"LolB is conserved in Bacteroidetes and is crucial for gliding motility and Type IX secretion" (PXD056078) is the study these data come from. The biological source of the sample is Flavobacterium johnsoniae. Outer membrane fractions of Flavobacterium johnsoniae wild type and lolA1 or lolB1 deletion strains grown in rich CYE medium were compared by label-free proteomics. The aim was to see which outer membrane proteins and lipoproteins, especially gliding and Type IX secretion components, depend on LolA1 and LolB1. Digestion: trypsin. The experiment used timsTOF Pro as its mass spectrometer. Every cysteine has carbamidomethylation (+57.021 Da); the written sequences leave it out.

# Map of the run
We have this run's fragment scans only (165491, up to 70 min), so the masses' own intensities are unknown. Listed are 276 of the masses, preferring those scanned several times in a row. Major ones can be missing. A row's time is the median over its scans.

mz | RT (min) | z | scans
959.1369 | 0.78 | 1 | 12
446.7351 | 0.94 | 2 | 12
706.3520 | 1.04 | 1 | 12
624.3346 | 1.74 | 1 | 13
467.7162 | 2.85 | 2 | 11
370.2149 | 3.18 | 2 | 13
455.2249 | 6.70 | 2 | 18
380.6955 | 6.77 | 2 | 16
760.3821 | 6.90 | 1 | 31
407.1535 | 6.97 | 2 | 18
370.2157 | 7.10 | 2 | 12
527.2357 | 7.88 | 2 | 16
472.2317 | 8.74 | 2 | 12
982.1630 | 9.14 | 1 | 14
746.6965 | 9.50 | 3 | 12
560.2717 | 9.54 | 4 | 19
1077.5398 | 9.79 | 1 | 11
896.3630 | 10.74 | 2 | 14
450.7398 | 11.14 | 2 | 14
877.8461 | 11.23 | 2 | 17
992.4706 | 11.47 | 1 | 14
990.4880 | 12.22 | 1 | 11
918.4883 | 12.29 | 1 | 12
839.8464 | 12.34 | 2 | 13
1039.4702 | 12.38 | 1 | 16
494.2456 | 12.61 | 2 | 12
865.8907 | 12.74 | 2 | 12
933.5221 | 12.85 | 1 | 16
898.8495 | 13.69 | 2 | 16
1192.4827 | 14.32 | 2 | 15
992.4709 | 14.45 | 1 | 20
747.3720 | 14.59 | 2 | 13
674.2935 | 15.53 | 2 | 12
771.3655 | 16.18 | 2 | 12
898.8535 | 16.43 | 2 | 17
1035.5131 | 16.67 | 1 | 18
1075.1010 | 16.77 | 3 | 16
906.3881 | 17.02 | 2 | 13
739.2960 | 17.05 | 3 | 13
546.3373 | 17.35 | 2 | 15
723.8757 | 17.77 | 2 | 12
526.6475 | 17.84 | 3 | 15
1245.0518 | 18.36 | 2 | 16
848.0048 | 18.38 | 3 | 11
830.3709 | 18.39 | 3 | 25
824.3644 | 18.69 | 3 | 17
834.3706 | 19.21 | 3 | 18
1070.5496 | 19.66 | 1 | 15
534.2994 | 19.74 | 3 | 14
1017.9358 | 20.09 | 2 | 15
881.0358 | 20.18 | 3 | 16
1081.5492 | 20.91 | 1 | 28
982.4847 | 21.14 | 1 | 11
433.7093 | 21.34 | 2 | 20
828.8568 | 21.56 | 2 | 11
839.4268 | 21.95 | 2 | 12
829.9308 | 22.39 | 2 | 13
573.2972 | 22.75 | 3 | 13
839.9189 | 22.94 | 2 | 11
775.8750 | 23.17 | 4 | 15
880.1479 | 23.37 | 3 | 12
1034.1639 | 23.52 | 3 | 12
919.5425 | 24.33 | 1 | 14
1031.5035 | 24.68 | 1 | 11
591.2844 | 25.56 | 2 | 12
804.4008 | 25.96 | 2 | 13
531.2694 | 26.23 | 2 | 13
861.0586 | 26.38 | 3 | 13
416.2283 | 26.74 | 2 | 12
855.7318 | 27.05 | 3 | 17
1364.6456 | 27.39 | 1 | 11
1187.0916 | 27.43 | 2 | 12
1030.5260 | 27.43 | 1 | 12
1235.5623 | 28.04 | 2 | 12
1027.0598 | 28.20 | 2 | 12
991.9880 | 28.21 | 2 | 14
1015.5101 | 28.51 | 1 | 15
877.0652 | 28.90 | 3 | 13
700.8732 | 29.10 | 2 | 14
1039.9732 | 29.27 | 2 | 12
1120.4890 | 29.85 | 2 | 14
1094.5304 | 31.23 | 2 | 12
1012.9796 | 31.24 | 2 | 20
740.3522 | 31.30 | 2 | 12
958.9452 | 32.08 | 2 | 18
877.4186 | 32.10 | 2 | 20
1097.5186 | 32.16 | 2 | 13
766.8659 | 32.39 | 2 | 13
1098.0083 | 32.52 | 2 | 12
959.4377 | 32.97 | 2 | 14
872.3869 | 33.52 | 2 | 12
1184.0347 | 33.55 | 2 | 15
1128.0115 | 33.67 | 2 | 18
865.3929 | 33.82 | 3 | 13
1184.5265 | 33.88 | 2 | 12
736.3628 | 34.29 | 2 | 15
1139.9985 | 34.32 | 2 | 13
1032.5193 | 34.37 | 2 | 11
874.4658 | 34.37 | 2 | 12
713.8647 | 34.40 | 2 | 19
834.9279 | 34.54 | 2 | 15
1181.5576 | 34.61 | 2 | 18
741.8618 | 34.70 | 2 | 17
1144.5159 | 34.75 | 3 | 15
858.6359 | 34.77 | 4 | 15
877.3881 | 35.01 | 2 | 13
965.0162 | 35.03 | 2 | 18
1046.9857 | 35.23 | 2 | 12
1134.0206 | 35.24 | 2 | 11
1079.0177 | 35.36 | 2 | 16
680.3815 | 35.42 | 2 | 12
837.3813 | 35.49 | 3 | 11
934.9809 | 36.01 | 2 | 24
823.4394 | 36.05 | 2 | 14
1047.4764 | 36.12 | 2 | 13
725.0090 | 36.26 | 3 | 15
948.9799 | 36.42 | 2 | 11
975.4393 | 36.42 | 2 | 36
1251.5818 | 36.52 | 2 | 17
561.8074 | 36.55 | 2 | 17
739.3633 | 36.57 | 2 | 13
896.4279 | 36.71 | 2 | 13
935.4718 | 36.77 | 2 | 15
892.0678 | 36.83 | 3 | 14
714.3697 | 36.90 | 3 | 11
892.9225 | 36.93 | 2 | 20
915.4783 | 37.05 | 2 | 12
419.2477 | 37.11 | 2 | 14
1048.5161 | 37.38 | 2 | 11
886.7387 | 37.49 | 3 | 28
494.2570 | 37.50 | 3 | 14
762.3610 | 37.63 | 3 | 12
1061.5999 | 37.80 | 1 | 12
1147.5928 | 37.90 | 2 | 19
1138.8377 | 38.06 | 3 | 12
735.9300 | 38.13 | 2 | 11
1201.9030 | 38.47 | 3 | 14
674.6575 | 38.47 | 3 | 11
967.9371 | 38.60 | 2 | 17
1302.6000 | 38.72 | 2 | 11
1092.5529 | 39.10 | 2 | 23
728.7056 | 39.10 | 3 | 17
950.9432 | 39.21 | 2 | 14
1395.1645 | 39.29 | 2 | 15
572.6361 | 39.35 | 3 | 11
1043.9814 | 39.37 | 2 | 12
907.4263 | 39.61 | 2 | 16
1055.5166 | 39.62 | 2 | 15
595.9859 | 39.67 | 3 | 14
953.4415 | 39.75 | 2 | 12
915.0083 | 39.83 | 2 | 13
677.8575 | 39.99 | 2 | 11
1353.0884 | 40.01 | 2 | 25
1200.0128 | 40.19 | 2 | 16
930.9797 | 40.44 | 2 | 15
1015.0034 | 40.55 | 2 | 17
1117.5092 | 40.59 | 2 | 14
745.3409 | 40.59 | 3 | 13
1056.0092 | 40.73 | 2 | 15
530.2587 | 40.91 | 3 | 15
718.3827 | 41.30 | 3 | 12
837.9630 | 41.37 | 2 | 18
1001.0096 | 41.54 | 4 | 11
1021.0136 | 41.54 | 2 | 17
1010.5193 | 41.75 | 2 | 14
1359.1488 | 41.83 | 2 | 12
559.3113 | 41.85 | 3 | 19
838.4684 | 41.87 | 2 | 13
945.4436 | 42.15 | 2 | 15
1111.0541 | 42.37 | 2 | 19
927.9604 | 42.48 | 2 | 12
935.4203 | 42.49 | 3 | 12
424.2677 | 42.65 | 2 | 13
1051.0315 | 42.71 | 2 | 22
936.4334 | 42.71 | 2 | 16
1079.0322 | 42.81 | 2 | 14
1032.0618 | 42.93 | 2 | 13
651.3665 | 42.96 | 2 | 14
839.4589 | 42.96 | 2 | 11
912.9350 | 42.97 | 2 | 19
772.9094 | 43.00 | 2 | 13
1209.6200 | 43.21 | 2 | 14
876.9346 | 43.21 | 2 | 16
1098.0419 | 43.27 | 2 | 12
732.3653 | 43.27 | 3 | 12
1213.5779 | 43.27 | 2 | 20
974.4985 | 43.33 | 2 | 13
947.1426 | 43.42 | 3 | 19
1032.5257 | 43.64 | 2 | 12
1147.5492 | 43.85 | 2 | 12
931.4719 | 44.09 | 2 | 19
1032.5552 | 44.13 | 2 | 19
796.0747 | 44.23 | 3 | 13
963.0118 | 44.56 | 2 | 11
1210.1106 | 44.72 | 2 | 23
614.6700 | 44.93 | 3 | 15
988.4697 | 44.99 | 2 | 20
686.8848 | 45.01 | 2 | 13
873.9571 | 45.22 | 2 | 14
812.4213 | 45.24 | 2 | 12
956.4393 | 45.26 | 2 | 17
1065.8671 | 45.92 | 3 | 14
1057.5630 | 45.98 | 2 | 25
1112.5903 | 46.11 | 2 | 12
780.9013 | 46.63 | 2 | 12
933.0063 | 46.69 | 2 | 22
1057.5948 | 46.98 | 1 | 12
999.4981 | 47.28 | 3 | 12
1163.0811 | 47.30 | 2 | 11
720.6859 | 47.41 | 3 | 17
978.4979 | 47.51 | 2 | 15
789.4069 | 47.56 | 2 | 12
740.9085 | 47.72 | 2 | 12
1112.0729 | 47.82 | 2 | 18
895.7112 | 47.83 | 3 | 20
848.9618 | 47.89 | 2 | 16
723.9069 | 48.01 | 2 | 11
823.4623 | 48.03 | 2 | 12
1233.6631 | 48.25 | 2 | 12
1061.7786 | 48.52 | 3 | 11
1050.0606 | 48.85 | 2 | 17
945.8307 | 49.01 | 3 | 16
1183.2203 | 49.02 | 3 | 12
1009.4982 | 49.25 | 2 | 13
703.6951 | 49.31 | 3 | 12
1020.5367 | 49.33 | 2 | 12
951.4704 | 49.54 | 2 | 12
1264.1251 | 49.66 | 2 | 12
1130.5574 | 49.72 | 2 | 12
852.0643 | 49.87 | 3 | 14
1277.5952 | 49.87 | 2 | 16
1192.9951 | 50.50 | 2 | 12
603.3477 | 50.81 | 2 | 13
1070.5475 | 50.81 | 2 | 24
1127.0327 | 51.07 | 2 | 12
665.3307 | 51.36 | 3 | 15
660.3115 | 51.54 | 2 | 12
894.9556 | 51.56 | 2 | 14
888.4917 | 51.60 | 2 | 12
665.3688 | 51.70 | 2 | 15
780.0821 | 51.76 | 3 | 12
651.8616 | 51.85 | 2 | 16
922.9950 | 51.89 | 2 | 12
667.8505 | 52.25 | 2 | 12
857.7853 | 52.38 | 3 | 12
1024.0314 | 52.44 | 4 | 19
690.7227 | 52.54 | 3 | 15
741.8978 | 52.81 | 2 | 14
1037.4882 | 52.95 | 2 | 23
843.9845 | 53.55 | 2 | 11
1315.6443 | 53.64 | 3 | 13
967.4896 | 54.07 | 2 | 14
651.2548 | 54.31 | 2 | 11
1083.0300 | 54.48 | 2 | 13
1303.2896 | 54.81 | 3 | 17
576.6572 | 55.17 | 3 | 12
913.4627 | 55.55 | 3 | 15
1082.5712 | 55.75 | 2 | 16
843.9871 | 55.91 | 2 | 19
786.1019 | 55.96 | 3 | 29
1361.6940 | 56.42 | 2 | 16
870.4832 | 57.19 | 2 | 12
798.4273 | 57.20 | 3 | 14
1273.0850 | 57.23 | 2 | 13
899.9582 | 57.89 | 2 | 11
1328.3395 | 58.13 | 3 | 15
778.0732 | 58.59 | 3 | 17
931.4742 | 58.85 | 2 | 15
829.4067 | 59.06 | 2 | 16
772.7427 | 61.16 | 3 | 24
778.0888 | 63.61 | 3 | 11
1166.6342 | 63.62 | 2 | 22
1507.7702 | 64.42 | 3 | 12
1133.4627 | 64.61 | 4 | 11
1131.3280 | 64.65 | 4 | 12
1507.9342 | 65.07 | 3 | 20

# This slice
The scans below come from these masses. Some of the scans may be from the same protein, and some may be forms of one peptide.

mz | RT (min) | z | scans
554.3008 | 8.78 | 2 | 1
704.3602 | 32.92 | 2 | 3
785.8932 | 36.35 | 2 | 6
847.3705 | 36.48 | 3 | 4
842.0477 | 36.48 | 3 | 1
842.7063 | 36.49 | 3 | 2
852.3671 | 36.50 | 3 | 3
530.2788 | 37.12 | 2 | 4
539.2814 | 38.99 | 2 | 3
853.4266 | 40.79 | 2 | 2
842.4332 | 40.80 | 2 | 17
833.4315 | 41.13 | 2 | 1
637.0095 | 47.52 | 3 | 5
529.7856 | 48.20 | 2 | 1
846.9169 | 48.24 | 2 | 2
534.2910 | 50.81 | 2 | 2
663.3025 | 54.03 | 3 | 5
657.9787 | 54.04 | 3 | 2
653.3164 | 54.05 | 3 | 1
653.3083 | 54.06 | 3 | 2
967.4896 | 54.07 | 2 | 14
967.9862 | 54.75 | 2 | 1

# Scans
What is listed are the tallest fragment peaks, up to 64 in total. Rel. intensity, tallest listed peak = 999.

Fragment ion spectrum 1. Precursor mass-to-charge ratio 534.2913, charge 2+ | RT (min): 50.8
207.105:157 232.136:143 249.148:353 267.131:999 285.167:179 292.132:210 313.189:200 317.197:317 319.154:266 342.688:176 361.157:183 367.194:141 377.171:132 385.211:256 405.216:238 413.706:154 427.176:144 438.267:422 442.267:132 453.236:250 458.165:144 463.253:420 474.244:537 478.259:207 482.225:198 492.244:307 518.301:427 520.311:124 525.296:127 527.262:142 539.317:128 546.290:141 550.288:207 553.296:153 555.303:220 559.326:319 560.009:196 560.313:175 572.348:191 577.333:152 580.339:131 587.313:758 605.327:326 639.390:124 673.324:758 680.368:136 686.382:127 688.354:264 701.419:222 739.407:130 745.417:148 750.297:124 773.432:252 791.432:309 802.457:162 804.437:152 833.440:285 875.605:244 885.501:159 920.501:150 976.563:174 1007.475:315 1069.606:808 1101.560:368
Peak labels: 267.131 = y2, 463.253 = y4, 550.288 = y5, 791.432 = y8, 405.216 = b4, 518.301 = b5, 605.327 = b6, 773.432 = y8-H2O, 587.313 = b6-H2O, 577.333 = a6, 525.296 = prec-H2O++, 292.132 = internal YAG, 385.211 = internal SPVT
What it could be: {"LYAGLSPVTF": "firm"}

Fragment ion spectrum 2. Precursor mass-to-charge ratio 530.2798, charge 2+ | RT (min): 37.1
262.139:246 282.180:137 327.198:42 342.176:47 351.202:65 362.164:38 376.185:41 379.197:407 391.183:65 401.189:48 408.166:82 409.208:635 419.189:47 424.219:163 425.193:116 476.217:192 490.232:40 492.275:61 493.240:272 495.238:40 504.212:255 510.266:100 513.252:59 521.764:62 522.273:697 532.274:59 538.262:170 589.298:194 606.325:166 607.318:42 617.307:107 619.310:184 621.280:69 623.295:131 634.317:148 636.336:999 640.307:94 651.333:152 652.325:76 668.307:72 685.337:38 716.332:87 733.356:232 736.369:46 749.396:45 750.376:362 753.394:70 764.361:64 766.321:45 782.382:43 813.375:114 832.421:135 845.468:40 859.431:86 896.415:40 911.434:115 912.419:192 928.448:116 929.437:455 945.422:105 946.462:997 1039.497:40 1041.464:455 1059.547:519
Peak labels: 262.139 = y2, 409.208 = y3, 636.336 = y5, 733.356 = y6, 832.421 = y7, 946.462 = y8, 424.219 = b4, 538.262 = b5, 619.310 = y5-NH3, 716.332 = y6-NH3, 928.448 = y8-H2O, 929.437 = y8-NH3, 634.317 = b6-NH3, 896.415 = b8-NH3, 510.266 = a5, 521.764 = prec-NH3++, 1059.547 = prec, 376.185 = internal LFD, 490.232 = internal NLFD
What it could be: {"LNVN[-17.0265]NLFDK": "tentative", "LN[-17.0265]VNNLFDK": "speculative", "LNVNN[-17.0265]LFDK": "speculative"}
Localization is not certain.

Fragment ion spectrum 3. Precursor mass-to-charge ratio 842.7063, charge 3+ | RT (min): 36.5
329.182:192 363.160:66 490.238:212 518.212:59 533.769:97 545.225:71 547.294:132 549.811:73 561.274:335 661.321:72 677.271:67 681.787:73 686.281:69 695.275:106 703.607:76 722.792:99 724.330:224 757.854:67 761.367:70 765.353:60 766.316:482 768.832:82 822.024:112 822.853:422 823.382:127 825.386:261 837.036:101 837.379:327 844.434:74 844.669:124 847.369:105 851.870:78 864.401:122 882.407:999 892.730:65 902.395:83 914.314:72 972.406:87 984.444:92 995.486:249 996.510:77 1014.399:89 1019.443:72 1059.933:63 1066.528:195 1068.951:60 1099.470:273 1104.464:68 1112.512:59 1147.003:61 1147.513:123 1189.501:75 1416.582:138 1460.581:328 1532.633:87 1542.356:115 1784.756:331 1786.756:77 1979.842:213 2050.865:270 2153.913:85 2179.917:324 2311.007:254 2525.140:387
Peak labels: 490.238 = y4, 561.274 = y5, 724.330 = y6, 825.386 = y7, 882.407 = y8, 995.486 = y9, 1066.528 = y10, 533.769 = y10++, 1979.842 = y19, 2050.865 = y20, 1099.470 = y21++, 2311.007 = y22, 329.182 = b3, 547.294 = b5, 686.281 = b6, 1014.399 = b9, 1460.581 = b14, 864.401 = y8-H2O, 661.321 = y13-NH3++, 2179.917 = y21-H2O, 1147.003 = y22-H2O++, 1147.513 = y22-NH3++, 1784.756 = b18-H2O, 837.036 = prec-NH3+++
What it could be: {"TNIFADDNVSSSNAALGTYASNNR with an aluminium ion in place of three protons (+23.958 Da) (unlocalised)": "good"}

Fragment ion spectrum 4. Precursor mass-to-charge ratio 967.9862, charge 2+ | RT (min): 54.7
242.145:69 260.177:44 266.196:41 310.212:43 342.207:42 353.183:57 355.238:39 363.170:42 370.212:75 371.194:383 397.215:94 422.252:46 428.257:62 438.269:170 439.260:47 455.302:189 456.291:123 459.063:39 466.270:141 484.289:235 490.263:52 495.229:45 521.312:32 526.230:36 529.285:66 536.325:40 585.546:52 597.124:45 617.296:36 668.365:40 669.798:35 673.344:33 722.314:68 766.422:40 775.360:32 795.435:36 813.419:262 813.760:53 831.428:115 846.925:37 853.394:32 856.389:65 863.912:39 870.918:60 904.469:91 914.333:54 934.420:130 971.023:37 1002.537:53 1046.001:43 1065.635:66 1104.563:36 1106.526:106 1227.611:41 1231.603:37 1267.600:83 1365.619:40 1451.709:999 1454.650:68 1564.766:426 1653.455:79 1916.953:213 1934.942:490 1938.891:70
Peak labels: 397.215 = y3, 934.420 = y8, 1267.600 = y11, 1451.709 = y13, 1564.766 = y14, 371.194 = b4, 668.365 = b7, 831.428 = b8, 353.183 = b4-H2O, 466.270 = b5-H2O, 813.419 = b8-H2O, 363.170 = internal AGFS
What it could be: {"GALELPSYGLFDAGFSYK": "good"}

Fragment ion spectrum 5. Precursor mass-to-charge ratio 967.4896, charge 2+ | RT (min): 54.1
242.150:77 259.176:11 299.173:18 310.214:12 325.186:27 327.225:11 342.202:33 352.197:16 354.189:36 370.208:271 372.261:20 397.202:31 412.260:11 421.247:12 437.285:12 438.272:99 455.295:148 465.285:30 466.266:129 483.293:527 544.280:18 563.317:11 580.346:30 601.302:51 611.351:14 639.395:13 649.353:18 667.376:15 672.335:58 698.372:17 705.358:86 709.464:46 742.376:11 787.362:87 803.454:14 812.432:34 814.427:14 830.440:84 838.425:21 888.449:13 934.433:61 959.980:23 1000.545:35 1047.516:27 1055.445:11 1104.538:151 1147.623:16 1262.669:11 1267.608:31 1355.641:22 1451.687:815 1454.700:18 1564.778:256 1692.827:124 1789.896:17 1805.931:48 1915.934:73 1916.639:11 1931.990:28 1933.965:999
Peak labels: 544.280 = y4, 601.302 = y5, 672.335 = y6, 787.362 = y7, 934.433 = y8, 1047.516 = y9, 1104.538 = y10, 1267.608 = y11, 1451.687 = y13, 1564.778 = y14, 1692.827 = y15, 1805.931 = y16, 242.150 = b3, 370.208 = b4, 483.293 = b5, 580.346 = b6, 667.376 = b7, 830.440 = b8, 1000.545 = b10, 1147.623 = b11, 352.197 = b4-H2O, 465.285 = b5-H2O, 466.266 = b5-NH3, 563.317 = b6-NH3, 812.432 = b8-H2O, 455.295 = a5, 1933.965 = prec
What it could be: {"GALQLPSYGLFDAGFSYK": "firm"}

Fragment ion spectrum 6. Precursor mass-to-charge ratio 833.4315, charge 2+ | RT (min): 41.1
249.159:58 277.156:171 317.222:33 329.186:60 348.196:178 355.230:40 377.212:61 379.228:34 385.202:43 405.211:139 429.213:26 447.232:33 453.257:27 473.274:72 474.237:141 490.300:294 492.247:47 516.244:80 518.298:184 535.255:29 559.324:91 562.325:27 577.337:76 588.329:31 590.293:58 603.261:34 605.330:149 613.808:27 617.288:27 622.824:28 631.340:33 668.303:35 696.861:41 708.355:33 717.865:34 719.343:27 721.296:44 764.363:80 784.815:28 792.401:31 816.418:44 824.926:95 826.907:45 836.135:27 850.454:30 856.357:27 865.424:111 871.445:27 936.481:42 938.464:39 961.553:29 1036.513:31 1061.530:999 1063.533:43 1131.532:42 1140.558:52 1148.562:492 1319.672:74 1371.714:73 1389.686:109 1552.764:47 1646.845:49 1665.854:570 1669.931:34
Relative to scan 1, this peptide measures about 598.28 Da heavier. Recurring here: scan 1's b4, b5 and b6. Moved by the same mass: scan 1's y4 to 1061.530 (y10 here), y5 to 1148.562 (y11 here), y8 to 1389.686 (y14 here).
Peak labels: 429.213 = y4, 516.244 = y5, 617.288 = y6, 764.363 = y7, 1061.530 = y10, 1148.562 = y11, 1389.686 = y14, 1552.764 = y15, 277.156 = b2, 348.196 = b3, 405.211 = b4, 518.298 = b5, 605.330 = b6, 1131.532 = y11-NH3, 1371.714 = y14-H2O, 249.159 = a2, 577.337 = a6, 824.926 = prec-NH3++, 1665.854 = prec, 329.186 = internal AGLS
What it could be: {"LYAGLSPVTFTSAD[-18.0106]NK": "fair", "LYAGLSPVTFTS[-18.0106]ADNK": "speculative"}
Localization is not certain.

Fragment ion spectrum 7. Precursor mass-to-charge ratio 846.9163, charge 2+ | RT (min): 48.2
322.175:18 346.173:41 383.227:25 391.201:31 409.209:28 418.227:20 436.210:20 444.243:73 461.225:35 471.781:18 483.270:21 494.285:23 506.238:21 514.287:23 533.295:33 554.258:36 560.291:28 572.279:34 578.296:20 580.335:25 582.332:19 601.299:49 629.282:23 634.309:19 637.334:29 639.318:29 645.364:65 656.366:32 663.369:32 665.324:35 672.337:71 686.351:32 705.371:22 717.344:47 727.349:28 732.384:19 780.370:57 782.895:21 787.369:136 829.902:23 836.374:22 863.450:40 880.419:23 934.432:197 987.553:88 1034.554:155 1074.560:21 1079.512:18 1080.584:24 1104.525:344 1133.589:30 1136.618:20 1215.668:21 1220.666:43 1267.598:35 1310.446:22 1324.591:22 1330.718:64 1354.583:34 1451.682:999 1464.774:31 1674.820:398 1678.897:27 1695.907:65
Relative to scan 5, the neutral mass is about 241.15 Da lighter. Shared peaks include that scan's y5, y6, y7, y8, y10, y11 and y13.
Peak labels: 601.299 = y5, 672.337 = y6, 787.369 = y7, 934.432 = y8, 1104.525 = y10, 1267.598 = y11, 634.309 = y11++, 1451.682 = y13, 782.895 = y14++, 717.344 = y13-H2O++, 322.175 = b3-NH3, 409.209 = b4-NH3, 572.279 = b5-NH3, 629.282 = b6-NH3
What it could be: {"QLPSYGLFDAGFSYK": "firm"}

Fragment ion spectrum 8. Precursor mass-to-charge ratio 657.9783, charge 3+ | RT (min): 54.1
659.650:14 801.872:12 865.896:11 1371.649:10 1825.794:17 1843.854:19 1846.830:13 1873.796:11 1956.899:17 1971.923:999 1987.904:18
Peak labels: 801.872 = y14++, 865.896 = y15++, 1843.854 = y16, 1371.649 = b13, 1825.794 = b17, 1971.923 = prec
What it could be: {"GALQLPSYGLFDAGFSYK with a calcium ion in place of two protons (+37.947 Da); the site is not settled": "tentative"}

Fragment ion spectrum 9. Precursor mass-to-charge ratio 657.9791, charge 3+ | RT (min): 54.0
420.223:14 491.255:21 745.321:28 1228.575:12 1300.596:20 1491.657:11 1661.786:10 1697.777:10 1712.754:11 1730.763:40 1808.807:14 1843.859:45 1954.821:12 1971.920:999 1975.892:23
Peak labels: 745.321 = y13++, 1730.763 = y15, 1843.859 = y16, 1300.596 = b12, 1712.754 = y15-H2O, 1808.807 = b17-NH3, 1971.920 = prec
What it could be: {"GALQLPSYGLFDAGFSYK + a calcium ion in place of two protons (+37.947 Da) (site open)": "tentative"}

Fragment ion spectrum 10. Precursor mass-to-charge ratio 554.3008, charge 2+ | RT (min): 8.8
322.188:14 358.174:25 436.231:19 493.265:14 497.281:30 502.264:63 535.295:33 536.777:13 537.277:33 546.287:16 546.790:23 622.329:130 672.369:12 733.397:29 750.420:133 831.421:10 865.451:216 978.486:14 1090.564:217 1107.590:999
Peak labels: 322.188 = y2, 436.231 = y3, 535.295 = y4, 622.329 = y5, 750.420 = y6, 865.451 = y7, 497.281 = y8++, 358.174 = b3, 672.369 = b6, 733.397 = y6-NH3, 1107.590 = prec
What it could be: {"NKDKSVNFR": "firm"}

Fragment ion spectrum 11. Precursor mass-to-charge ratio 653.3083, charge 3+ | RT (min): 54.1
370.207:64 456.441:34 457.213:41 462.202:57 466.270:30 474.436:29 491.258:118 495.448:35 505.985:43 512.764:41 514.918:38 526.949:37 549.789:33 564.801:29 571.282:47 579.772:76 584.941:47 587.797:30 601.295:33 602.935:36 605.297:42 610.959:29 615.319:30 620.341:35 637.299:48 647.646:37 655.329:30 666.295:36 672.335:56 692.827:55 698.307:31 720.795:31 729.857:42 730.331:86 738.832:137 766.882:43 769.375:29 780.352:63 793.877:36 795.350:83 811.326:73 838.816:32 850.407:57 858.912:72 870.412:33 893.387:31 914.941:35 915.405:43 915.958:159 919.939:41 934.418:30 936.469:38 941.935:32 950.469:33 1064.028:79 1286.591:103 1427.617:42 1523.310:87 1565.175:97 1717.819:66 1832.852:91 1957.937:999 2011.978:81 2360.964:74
Peak labels: 601.295 = y5, 672.335 = y6, 811.326 = y7, 858.912 = y15++, 370.207 = b4, 1286.591 = b12, 941.935 = y17-H2O++, 466.270 = b5-NH3, 647.646 = prec-NH3+++
What it could be: {"GALQLPSYGLFDAGFSYK + an aluminium ion in place of three protons (+23.958 Da) (site open)": "tentative"}

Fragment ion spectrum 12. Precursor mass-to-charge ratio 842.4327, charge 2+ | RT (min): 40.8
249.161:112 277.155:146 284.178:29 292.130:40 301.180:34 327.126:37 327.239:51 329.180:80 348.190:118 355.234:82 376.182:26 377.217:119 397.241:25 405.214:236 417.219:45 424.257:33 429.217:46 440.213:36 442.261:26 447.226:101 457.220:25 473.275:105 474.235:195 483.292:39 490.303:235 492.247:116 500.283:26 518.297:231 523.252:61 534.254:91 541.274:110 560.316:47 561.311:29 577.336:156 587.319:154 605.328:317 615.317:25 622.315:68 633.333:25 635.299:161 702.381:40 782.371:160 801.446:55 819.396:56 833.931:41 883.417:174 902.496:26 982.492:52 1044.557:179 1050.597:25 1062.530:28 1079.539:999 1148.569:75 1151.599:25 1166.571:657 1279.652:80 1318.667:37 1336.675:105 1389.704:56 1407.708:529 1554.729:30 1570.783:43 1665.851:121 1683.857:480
Against scan 1, the neutral mass is about 616.28 Da heavier. The peaks in common include that scan's b4, b5 and b6. Moved by the same mass: that scan's y2 to 883.417 (y8 here), y4 to 1079.539 (y10 here), y5 to 1166.571 (y11 here), y8 to 1407.708 (y14 here).
Peak labels: 376.182 = y3, 447.226 = y4, 534.254 = y5, 635.299 = y6, 782.371 = y7, 883.417 = y8, 982.492 = y9, 1079.539 = y10, 1166.571 = y11, 1279.652 = y12, 1336.675 = y13, 1407.708 = y14, 1570.783 = y15, 277.155 = b2, 348.190 = b3, 405.214 = b4, 518.297 = b5, 605.328 = b6, 702.381 = b7, 801.446 = b8, 902.496 = b9, 1148.569 = y11-H2O, 1318.667 = y13-H2O, 1389.704 = y14-H2O, 500.283 = b5-H2O, 587.319 = b6-H2O, 249.161 = a2, 377.217 = a4, 490.303 = a5, 577.336 = a6, 833.931 = prec-NH3++, 1683.857 = prec, 292.130 = internal YAG, 329.180 = internal AGLS
What it could be: {"LYAGLSPVTFTSADNK": "firm"}

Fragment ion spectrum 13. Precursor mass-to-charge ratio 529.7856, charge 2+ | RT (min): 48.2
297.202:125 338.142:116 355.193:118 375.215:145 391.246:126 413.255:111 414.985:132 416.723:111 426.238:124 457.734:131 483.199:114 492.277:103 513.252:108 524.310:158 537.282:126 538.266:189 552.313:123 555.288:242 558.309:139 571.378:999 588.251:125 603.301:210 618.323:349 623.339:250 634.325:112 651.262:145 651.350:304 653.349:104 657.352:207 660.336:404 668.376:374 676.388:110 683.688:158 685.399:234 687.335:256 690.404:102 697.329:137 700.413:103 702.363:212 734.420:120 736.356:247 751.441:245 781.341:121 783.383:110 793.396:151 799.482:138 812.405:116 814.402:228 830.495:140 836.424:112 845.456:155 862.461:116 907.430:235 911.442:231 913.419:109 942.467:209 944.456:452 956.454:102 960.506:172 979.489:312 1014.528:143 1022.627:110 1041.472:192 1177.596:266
Peak labels: nothing assigned
What it could be: none found

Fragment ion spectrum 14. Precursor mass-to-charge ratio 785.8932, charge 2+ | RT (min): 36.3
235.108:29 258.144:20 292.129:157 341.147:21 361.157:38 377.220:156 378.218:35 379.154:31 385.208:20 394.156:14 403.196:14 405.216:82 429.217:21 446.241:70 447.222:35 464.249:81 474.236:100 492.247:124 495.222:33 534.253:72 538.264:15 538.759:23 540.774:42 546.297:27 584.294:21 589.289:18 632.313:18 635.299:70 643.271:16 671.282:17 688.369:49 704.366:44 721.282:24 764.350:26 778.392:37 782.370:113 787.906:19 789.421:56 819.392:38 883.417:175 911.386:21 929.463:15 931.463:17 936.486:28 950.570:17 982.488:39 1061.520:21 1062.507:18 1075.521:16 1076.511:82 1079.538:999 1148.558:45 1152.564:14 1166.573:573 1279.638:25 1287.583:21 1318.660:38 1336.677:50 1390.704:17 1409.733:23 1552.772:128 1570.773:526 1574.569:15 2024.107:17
Against scan 12, the neutral mass is about 113.08 Da lighter. Shared peaks include that scan's y5, y6, y7, y8, y9, y10, y11 and y13. Shifted by that mass: that scan's b3 to 235.108 (b2 here), b4 to 292.129 (b3 here), b5 to 405.216 (b4 here), b6 to 492.247 (b5 here), b8 to 688.369 (b7 here).
Peak labels: 447.222 = y4, 534.253 = y5, 635.299 = y6, 782.370 = y7, 883.417 = y8, 982.488 = y9, 1079.538 = y10, 1166.573 = y11, 1336.677 = y13, 704.366 = y14++, 235.108 = b2, 292.129 = b3, 405.216 = b4, 492.247 = b5, 688.369 = b7, 789.421 = b8, 936.486 = b9, 1061.520 = y10-H2O, 1062.507 = y10-NH3, 1148.558 = y11-H2O, 1318.660 = y13-H2O, 474.236 = b5-H2O, 377.220 = a4, 464.249 = a5, 1570.773 = prec, 258.144 = internal GLS, 385.208 = internal SPVT, 546.297 = internal PVTFT
What it could be: {"YAGLSPVTFTSADNK": "firm"}

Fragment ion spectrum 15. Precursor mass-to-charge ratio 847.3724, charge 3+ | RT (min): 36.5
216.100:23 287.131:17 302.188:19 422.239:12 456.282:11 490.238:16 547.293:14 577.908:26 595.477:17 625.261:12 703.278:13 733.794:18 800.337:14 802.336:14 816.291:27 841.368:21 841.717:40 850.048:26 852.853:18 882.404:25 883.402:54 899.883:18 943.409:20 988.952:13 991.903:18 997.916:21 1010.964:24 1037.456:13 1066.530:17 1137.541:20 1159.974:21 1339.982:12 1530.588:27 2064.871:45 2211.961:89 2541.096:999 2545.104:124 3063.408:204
Peak labels: 490.238 = y4, 882.404 = y8, 1066.530 = y10, 2064.871 = y20, 2211.961 = y21, 216.100 = b2, 547.293 = b5, 841.368 = prec-H2O+++, 841.717 = prec-NH3+++
What it could be: {"TNIFADDNVSSSNAALGTYASNNR, carrying a calcium ion in place of two protons (+37.947 Da) at an undetermined site": "tentative"}

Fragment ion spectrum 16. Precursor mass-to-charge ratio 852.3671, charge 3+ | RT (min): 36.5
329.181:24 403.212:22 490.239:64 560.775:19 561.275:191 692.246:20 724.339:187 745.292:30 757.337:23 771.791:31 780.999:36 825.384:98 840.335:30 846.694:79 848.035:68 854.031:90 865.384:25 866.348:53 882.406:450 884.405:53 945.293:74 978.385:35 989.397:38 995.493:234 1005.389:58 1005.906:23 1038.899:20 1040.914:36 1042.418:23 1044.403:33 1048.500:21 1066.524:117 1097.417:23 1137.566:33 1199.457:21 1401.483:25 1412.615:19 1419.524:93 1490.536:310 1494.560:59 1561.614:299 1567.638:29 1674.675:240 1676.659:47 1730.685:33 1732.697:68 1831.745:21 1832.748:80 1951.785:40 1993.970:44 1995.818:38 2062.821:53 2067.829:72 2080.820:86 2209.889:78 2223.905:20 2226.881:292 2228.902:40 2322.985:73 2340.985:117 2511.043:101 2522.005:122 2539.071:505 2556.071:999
Peak labels: 403.212 = y3, 490.239 = y4, 561.275 = y5, 724.339 = y6, 825.384 = y7, 882.406 = y8, 995.493 = y9, 1066.524 = y10, 1137.566 = y11, 2226.881 = y21, 329.181 = b3, 1730.685 = b17, 1831.745 = b18, 865.384 = y8-NH3, 560.775 = y11-NH3++, 2062.821 = y20-NH3, 2209.889 = y21-NH3, 1401.483 = b13-NH3, 846.694 = prec-NH3+++
What it could be: {"TNIFADDNVSSSNAALGTYASNNR, carrying an iron(III) ion in place of three protons (+52.911 Da) at an undetermined site": "tentative"}

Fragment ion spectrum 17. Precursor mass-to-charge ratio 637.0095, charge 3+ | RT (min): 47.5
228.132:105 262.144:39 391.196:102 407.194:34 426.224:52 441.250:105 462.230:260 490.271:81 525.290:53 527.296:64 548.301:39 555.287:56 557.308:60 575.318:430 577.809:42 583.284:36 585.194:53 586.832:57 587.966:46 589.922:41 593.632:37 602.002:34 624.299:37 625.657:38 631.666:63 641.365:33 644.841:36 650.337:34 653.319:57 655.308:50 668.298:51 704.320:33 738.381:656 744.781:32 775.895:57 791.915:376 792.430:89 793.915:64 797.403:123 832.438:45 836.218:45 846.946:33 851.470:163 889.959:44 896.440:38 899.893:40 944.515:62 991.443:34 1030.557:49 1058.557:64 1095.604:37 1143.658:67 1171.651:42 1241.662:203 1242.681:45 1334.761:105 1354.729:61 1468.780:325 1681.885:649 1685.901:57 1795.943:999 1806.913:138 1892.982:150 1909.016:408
Peak labels: 391.196 = y3, 462.230 = y4, 575.318 = y5, 738.381 = y6, 851.470 = y7, 1241.662 = y10, 1354.729 = y11, 1468.780 = y12, 791.915 = y13++, 1681.885 = y14, 1795.943 = y15, 228.132 = b2, 441.250 = b4, 555.287 = b5, 1058.557 = b9, 1171.651 = b10, 557.308 = y5-H2O, 832.438 = y14-H2O++, 889.959 = y15-NH3++, 577.809 = b10-NH3++, 527.296 = a5, 1143.658 = a10, 1909.016 = prec
What it could be: {"LNVNNLFDKIYIAESR": "firm"}

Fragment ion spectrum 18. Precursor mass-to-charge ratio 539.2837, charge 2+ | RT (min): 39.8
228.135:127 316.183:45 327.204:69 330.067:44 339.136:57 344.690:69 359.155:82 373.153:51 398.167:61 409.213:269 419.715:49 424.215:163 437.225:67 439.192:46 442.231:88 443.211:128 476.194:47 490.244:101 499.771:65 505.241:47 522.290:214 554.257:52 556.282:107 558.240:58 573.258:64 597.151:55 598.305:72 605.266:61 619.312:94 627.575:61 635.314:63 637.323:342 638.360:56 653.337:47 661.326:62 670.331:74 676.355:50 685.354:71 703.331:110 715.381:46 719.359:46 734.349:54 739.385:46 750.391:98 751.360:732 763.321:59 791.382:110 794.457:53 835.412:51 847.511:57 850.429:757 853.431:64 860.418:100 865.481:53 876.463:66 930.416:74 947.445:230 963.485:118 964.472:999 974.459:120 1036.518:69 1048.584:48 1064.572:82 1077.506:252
Relative to scan 17, this peptide measures about 831.45 Da lighter. Recurring here: scan 17's b2. Moved by the same mass: that scan's y12 to 637.323 (y5 here), y14 to 850.429 (y7 here), y15 to 964.472 (y8 here).
Peak labels: 409.213 = y3, 522.290 = y4, 637.323 = y5, 751.360 = y6, 850.429 = y7, 964.472 = y8, 228.135 = b2, 327.204 = b3, 556.282 = b5, 619.312 = y5-H2O, 734.349 = y6-NH3, 947.445 = y8-NH3, 424.215 = b4-NH3, 442.231 = internal VNN[+0.9840]L
What it could be: {"LNVNN[+0.9840]LFDK": "good", "LNVN[+0.9840]NLFDK": "speculative"}
Localization is not certain.

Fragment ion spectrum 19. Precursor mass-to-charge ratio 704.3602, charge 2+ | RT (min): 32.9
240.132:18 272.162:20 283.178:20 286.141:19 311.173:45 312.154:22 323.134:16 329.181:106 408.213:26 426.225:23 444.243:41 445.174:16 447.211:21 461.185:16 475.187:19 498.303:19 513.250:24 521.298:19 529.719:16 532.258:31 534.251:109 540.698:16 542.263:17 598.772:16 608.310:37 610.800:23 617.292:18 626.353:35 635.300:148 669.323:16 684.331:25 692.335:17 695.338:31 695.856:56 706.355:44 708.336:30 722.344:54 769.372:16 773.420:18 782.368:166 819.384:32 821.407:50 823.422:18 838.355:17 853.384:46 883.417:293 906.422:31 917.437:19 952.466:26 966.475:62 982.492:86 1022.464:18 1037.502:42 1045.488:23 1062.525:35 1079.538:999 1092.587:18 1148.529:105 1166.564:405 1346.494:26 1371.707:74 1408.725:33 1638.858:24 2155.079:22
Compared with scan 14, the neutral mass is about 163.07 Da lighter. Shared peaks include scan 14's y5, y6, y7, y8, y9, y10 and y11. Shifted by that mass: that scan's b5 to 329.181 (b4 here), b8 to 626.353 (b7 here), b9 to 773.420 (b8 here).
Peak labels: 534.251 = y5, 635.300 = y6, 782.368 = y7, 883.417 = y8, 982.492 = y9, 1079.538 = y10, 1166.564 = y11, 329.181 = b4, 626.353 = b7, 773.420 = b8, 617.292 = y6-H2O, 1062.525 = y10-NH3, 311.173 = b4-H2O, 695.856 = prec-NH3++
What it could be: {"AGLSPVTFTSADNK": "firm"}

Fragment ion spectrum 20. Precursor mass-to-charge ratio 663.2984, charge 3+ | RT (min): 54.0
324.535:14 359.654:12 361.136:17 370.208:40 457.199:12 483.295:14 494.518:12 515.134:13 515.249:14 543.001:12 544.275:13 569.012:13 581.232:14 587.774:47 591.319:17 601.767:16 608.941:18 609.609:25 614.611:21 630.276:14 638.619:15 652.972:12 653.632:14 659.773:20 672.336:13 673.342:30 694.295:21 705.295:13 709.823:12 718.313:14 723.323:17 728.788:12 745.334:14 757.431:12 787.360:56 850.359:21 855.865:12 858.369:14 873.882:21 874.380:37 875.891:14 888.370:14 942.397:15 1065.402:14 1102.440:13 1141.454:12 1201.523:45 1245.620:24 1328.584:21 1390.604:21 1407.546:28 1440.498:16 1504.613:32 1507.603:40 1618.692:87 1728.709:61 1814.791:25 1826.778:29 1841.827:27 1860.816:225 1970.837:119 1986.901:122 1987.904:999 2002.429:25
Peak labels: nothing assigned
What it could be: unknown

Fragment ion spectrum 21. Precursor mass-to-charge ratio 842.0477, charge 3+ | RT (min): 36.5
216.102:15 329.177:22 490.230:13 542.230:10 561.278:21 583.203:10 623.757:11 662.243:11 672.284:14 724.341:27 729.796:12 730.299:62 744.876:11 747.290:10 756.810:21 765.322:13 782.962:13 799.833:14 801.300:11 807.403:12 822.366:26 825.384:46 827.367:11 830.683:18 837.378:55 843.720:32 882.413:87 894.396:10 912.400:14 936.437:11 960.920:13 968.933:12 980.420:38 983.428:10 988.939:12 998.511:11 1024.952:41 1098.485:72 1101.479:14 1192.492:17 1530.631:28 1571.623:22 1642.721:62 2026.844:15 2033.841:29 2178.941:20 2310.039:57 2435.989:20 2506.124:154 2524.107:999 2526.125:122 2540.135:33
Peak labels: 490.230 = y4, 561.278 = y5, 724.341 = y6, 825.384 = y7, 882.413 = y8, 1024.952 = y20++, 1098.485 = y21++, 216.102 = b2, 329.177 = b3, 1642.721 = b16, 912.400 = y18-NH3++, 980.420 = y19-H2O++, 2178.941 = y21-NH3
What it could be: {"TNIFADDNVSSSNAALGTYASNNR and a sodium ion in place of a proton (+21.982 Da), position not fixed by the fragments": "tentative"}

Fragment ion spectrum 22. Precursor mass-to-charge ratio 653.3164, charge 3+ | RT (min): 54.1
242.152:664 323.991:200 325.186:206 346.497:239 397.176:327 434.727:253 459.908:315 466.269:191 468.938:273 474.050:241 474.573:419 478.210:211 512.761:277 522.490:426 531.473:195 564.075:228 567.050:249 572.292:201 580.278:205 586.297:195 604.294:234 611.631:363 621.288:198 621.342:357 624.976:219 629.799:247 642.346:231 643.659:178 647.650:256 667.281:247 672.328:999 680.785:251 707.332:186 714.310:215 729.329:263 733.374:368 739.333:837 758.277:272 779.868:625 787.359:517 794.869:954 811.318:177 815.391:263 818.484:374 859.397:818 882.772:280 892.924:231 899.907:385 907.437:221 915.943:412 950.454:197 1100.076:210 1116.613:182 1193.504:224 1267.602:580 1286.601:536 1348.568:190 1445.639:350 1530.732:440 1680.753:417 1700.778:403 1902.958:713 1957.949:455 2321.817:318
Peak labels: nothing assigned
What it could be: no peptide assigned

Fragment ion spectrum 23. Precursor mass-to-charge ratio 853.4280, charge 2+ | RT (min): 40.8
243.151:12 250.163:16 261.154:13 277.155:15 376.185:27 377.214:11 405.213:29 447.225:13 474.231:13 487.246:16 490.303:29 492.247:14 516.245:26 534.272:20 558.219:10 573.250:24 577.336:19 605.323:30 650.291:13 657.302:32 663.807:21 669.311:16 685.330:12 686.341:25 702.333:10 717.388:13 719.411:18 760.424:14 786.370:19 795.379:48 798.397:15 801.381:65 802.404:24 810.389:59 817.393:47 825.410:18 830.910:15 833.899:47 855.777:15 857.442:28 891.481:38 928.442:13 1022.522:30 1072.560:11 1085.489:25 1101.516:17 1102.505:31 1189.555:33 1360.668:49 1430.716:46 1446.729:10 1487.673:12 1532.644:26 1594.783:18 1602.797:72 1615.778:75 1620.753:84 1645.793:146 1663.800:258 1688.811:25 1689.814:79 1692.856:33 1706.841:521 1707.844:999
Peak labels: nothing assigned
What it could be: none found

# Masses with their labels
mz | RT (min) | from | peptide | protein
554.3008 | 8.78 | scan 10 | NKDKSVNFR | SusC-like TonB-dependent receptor (A5FLZ8)
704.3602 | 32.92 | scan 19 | AGLSPVTFTSADNK | SusC-like TonB-dependent receptor (A5FLZ8)
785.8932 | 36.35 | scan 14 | YAGLSPVTFTSADNK | SusC-like TonB-dependent receptor (A5FLZ8)
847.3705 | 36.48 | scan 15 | TNIFADDNVSSSNAALGTYASNNR + a calcium ion in place of two protons (+37.947 Da) (site open) (only a guess) | SusC-like TonB-dependent receptor (A5FLZ8), if the peptide is right
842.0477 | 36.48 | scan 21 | TNIFADDNVSSSNAALGTYASNNR and a sodium ion in place of a proton (+21.982 Da), position not fixed by the fragments (only a guess) | SusC-like TonB-dependent receptor (A5FLZ8), if the peptide is right
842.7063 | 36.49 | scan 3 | TNIFADDNVSSSNAALGTYASNNR with an aluminium ion in place of three protons (+23.958 Da) (unlocalised) | SusC-like TonB-dependent receptor (A5FLZ8)
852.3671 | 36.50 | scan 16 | TNIFADDNVSSSNAALGTYASNNR and an iron(III) ion in place of three protons (+52.911 Da), position not fixed by the fragments (only a guess) | SusC-like TonB-dependent receptor (A5FLZ8), if the peptide is right
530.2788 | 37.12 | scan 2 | LNVN[-17.0265]NLFDK (only a guess) | SusC-like TonB-dependent receptor (A5FLZ8), if the peptide is right
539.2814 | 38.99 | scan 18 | LNVNN[+0.9840]LFDK (site uncertain) | SusC-like TonB-dependent receptor (A5FLZ8)
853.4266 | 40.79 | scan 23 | unknown | -
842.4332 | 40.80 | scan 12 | LYAGLSPVTFTSADNK | SusC-like TonB-dependent receptor (A5FLZ8)
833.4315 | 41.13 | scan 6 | LYAGLSPVTFTSAD[-18.0106]NK (site uncertain) | SusC-like TonB-dependent receptor (A5FLZ8)
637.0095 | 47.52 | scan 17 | LNVNNLFDKIYIAESR | SusC-like TonB-dependent receptor (A5FLZ8)
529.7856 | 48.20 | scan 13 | unknown | -
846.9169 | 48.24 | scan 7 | QLPSYGLFDAGFSYK | SusC-like TonB-dependent receptor (A5FLZ8)
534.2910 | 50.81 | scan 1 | LYAGLSPVTF | SusC-like TonB-dependent receptor (A5FLZ8)
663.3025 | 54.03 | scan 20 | unknown | -
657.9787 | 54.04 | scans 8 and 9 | GALQLPSYGLFDAGFSYK, carrying a calcium ion in place of two protons (+37.947 Da) at an undetermined site (only a guess) | SusC-like TonB-dependent receptor (A5FLZ8), if the peptide is right
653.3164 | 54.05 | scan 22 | unknown | -
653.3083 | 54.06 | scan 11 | GALQLPSYGLFDAGFSYK plus an aluminium ion in place of three protons (+23.958 Da), site not determined (only a guess) | SusC-like TonB-dependent receptor (A5FLZ8), if the peptide is right
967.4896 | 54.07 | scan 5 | GALQLPSYGLFDAGFSYK | SusC-like TonB-dependent receptor (A5FLZ8)
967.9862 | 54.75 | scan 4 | GALELPSYGLFDAGFSYK | SusC-like TonB-dependent receptor (A5FLZ8) (or a close relative)

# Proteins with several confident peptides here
- Scans 1, 3, 4, 5, 6, 7, 10, 12, 14, 17, 18 and 19: 11 peptides of SusC-like TonB-dependent receptor (Fjoh_0736, A5FLZ8). These scans cover residues 828-861 and 867-915 of its 942 residues. 1 of the peptides could also come from a close relative. Scans 2, 8, 9, 11, 15, 16 and 21 may belong here too.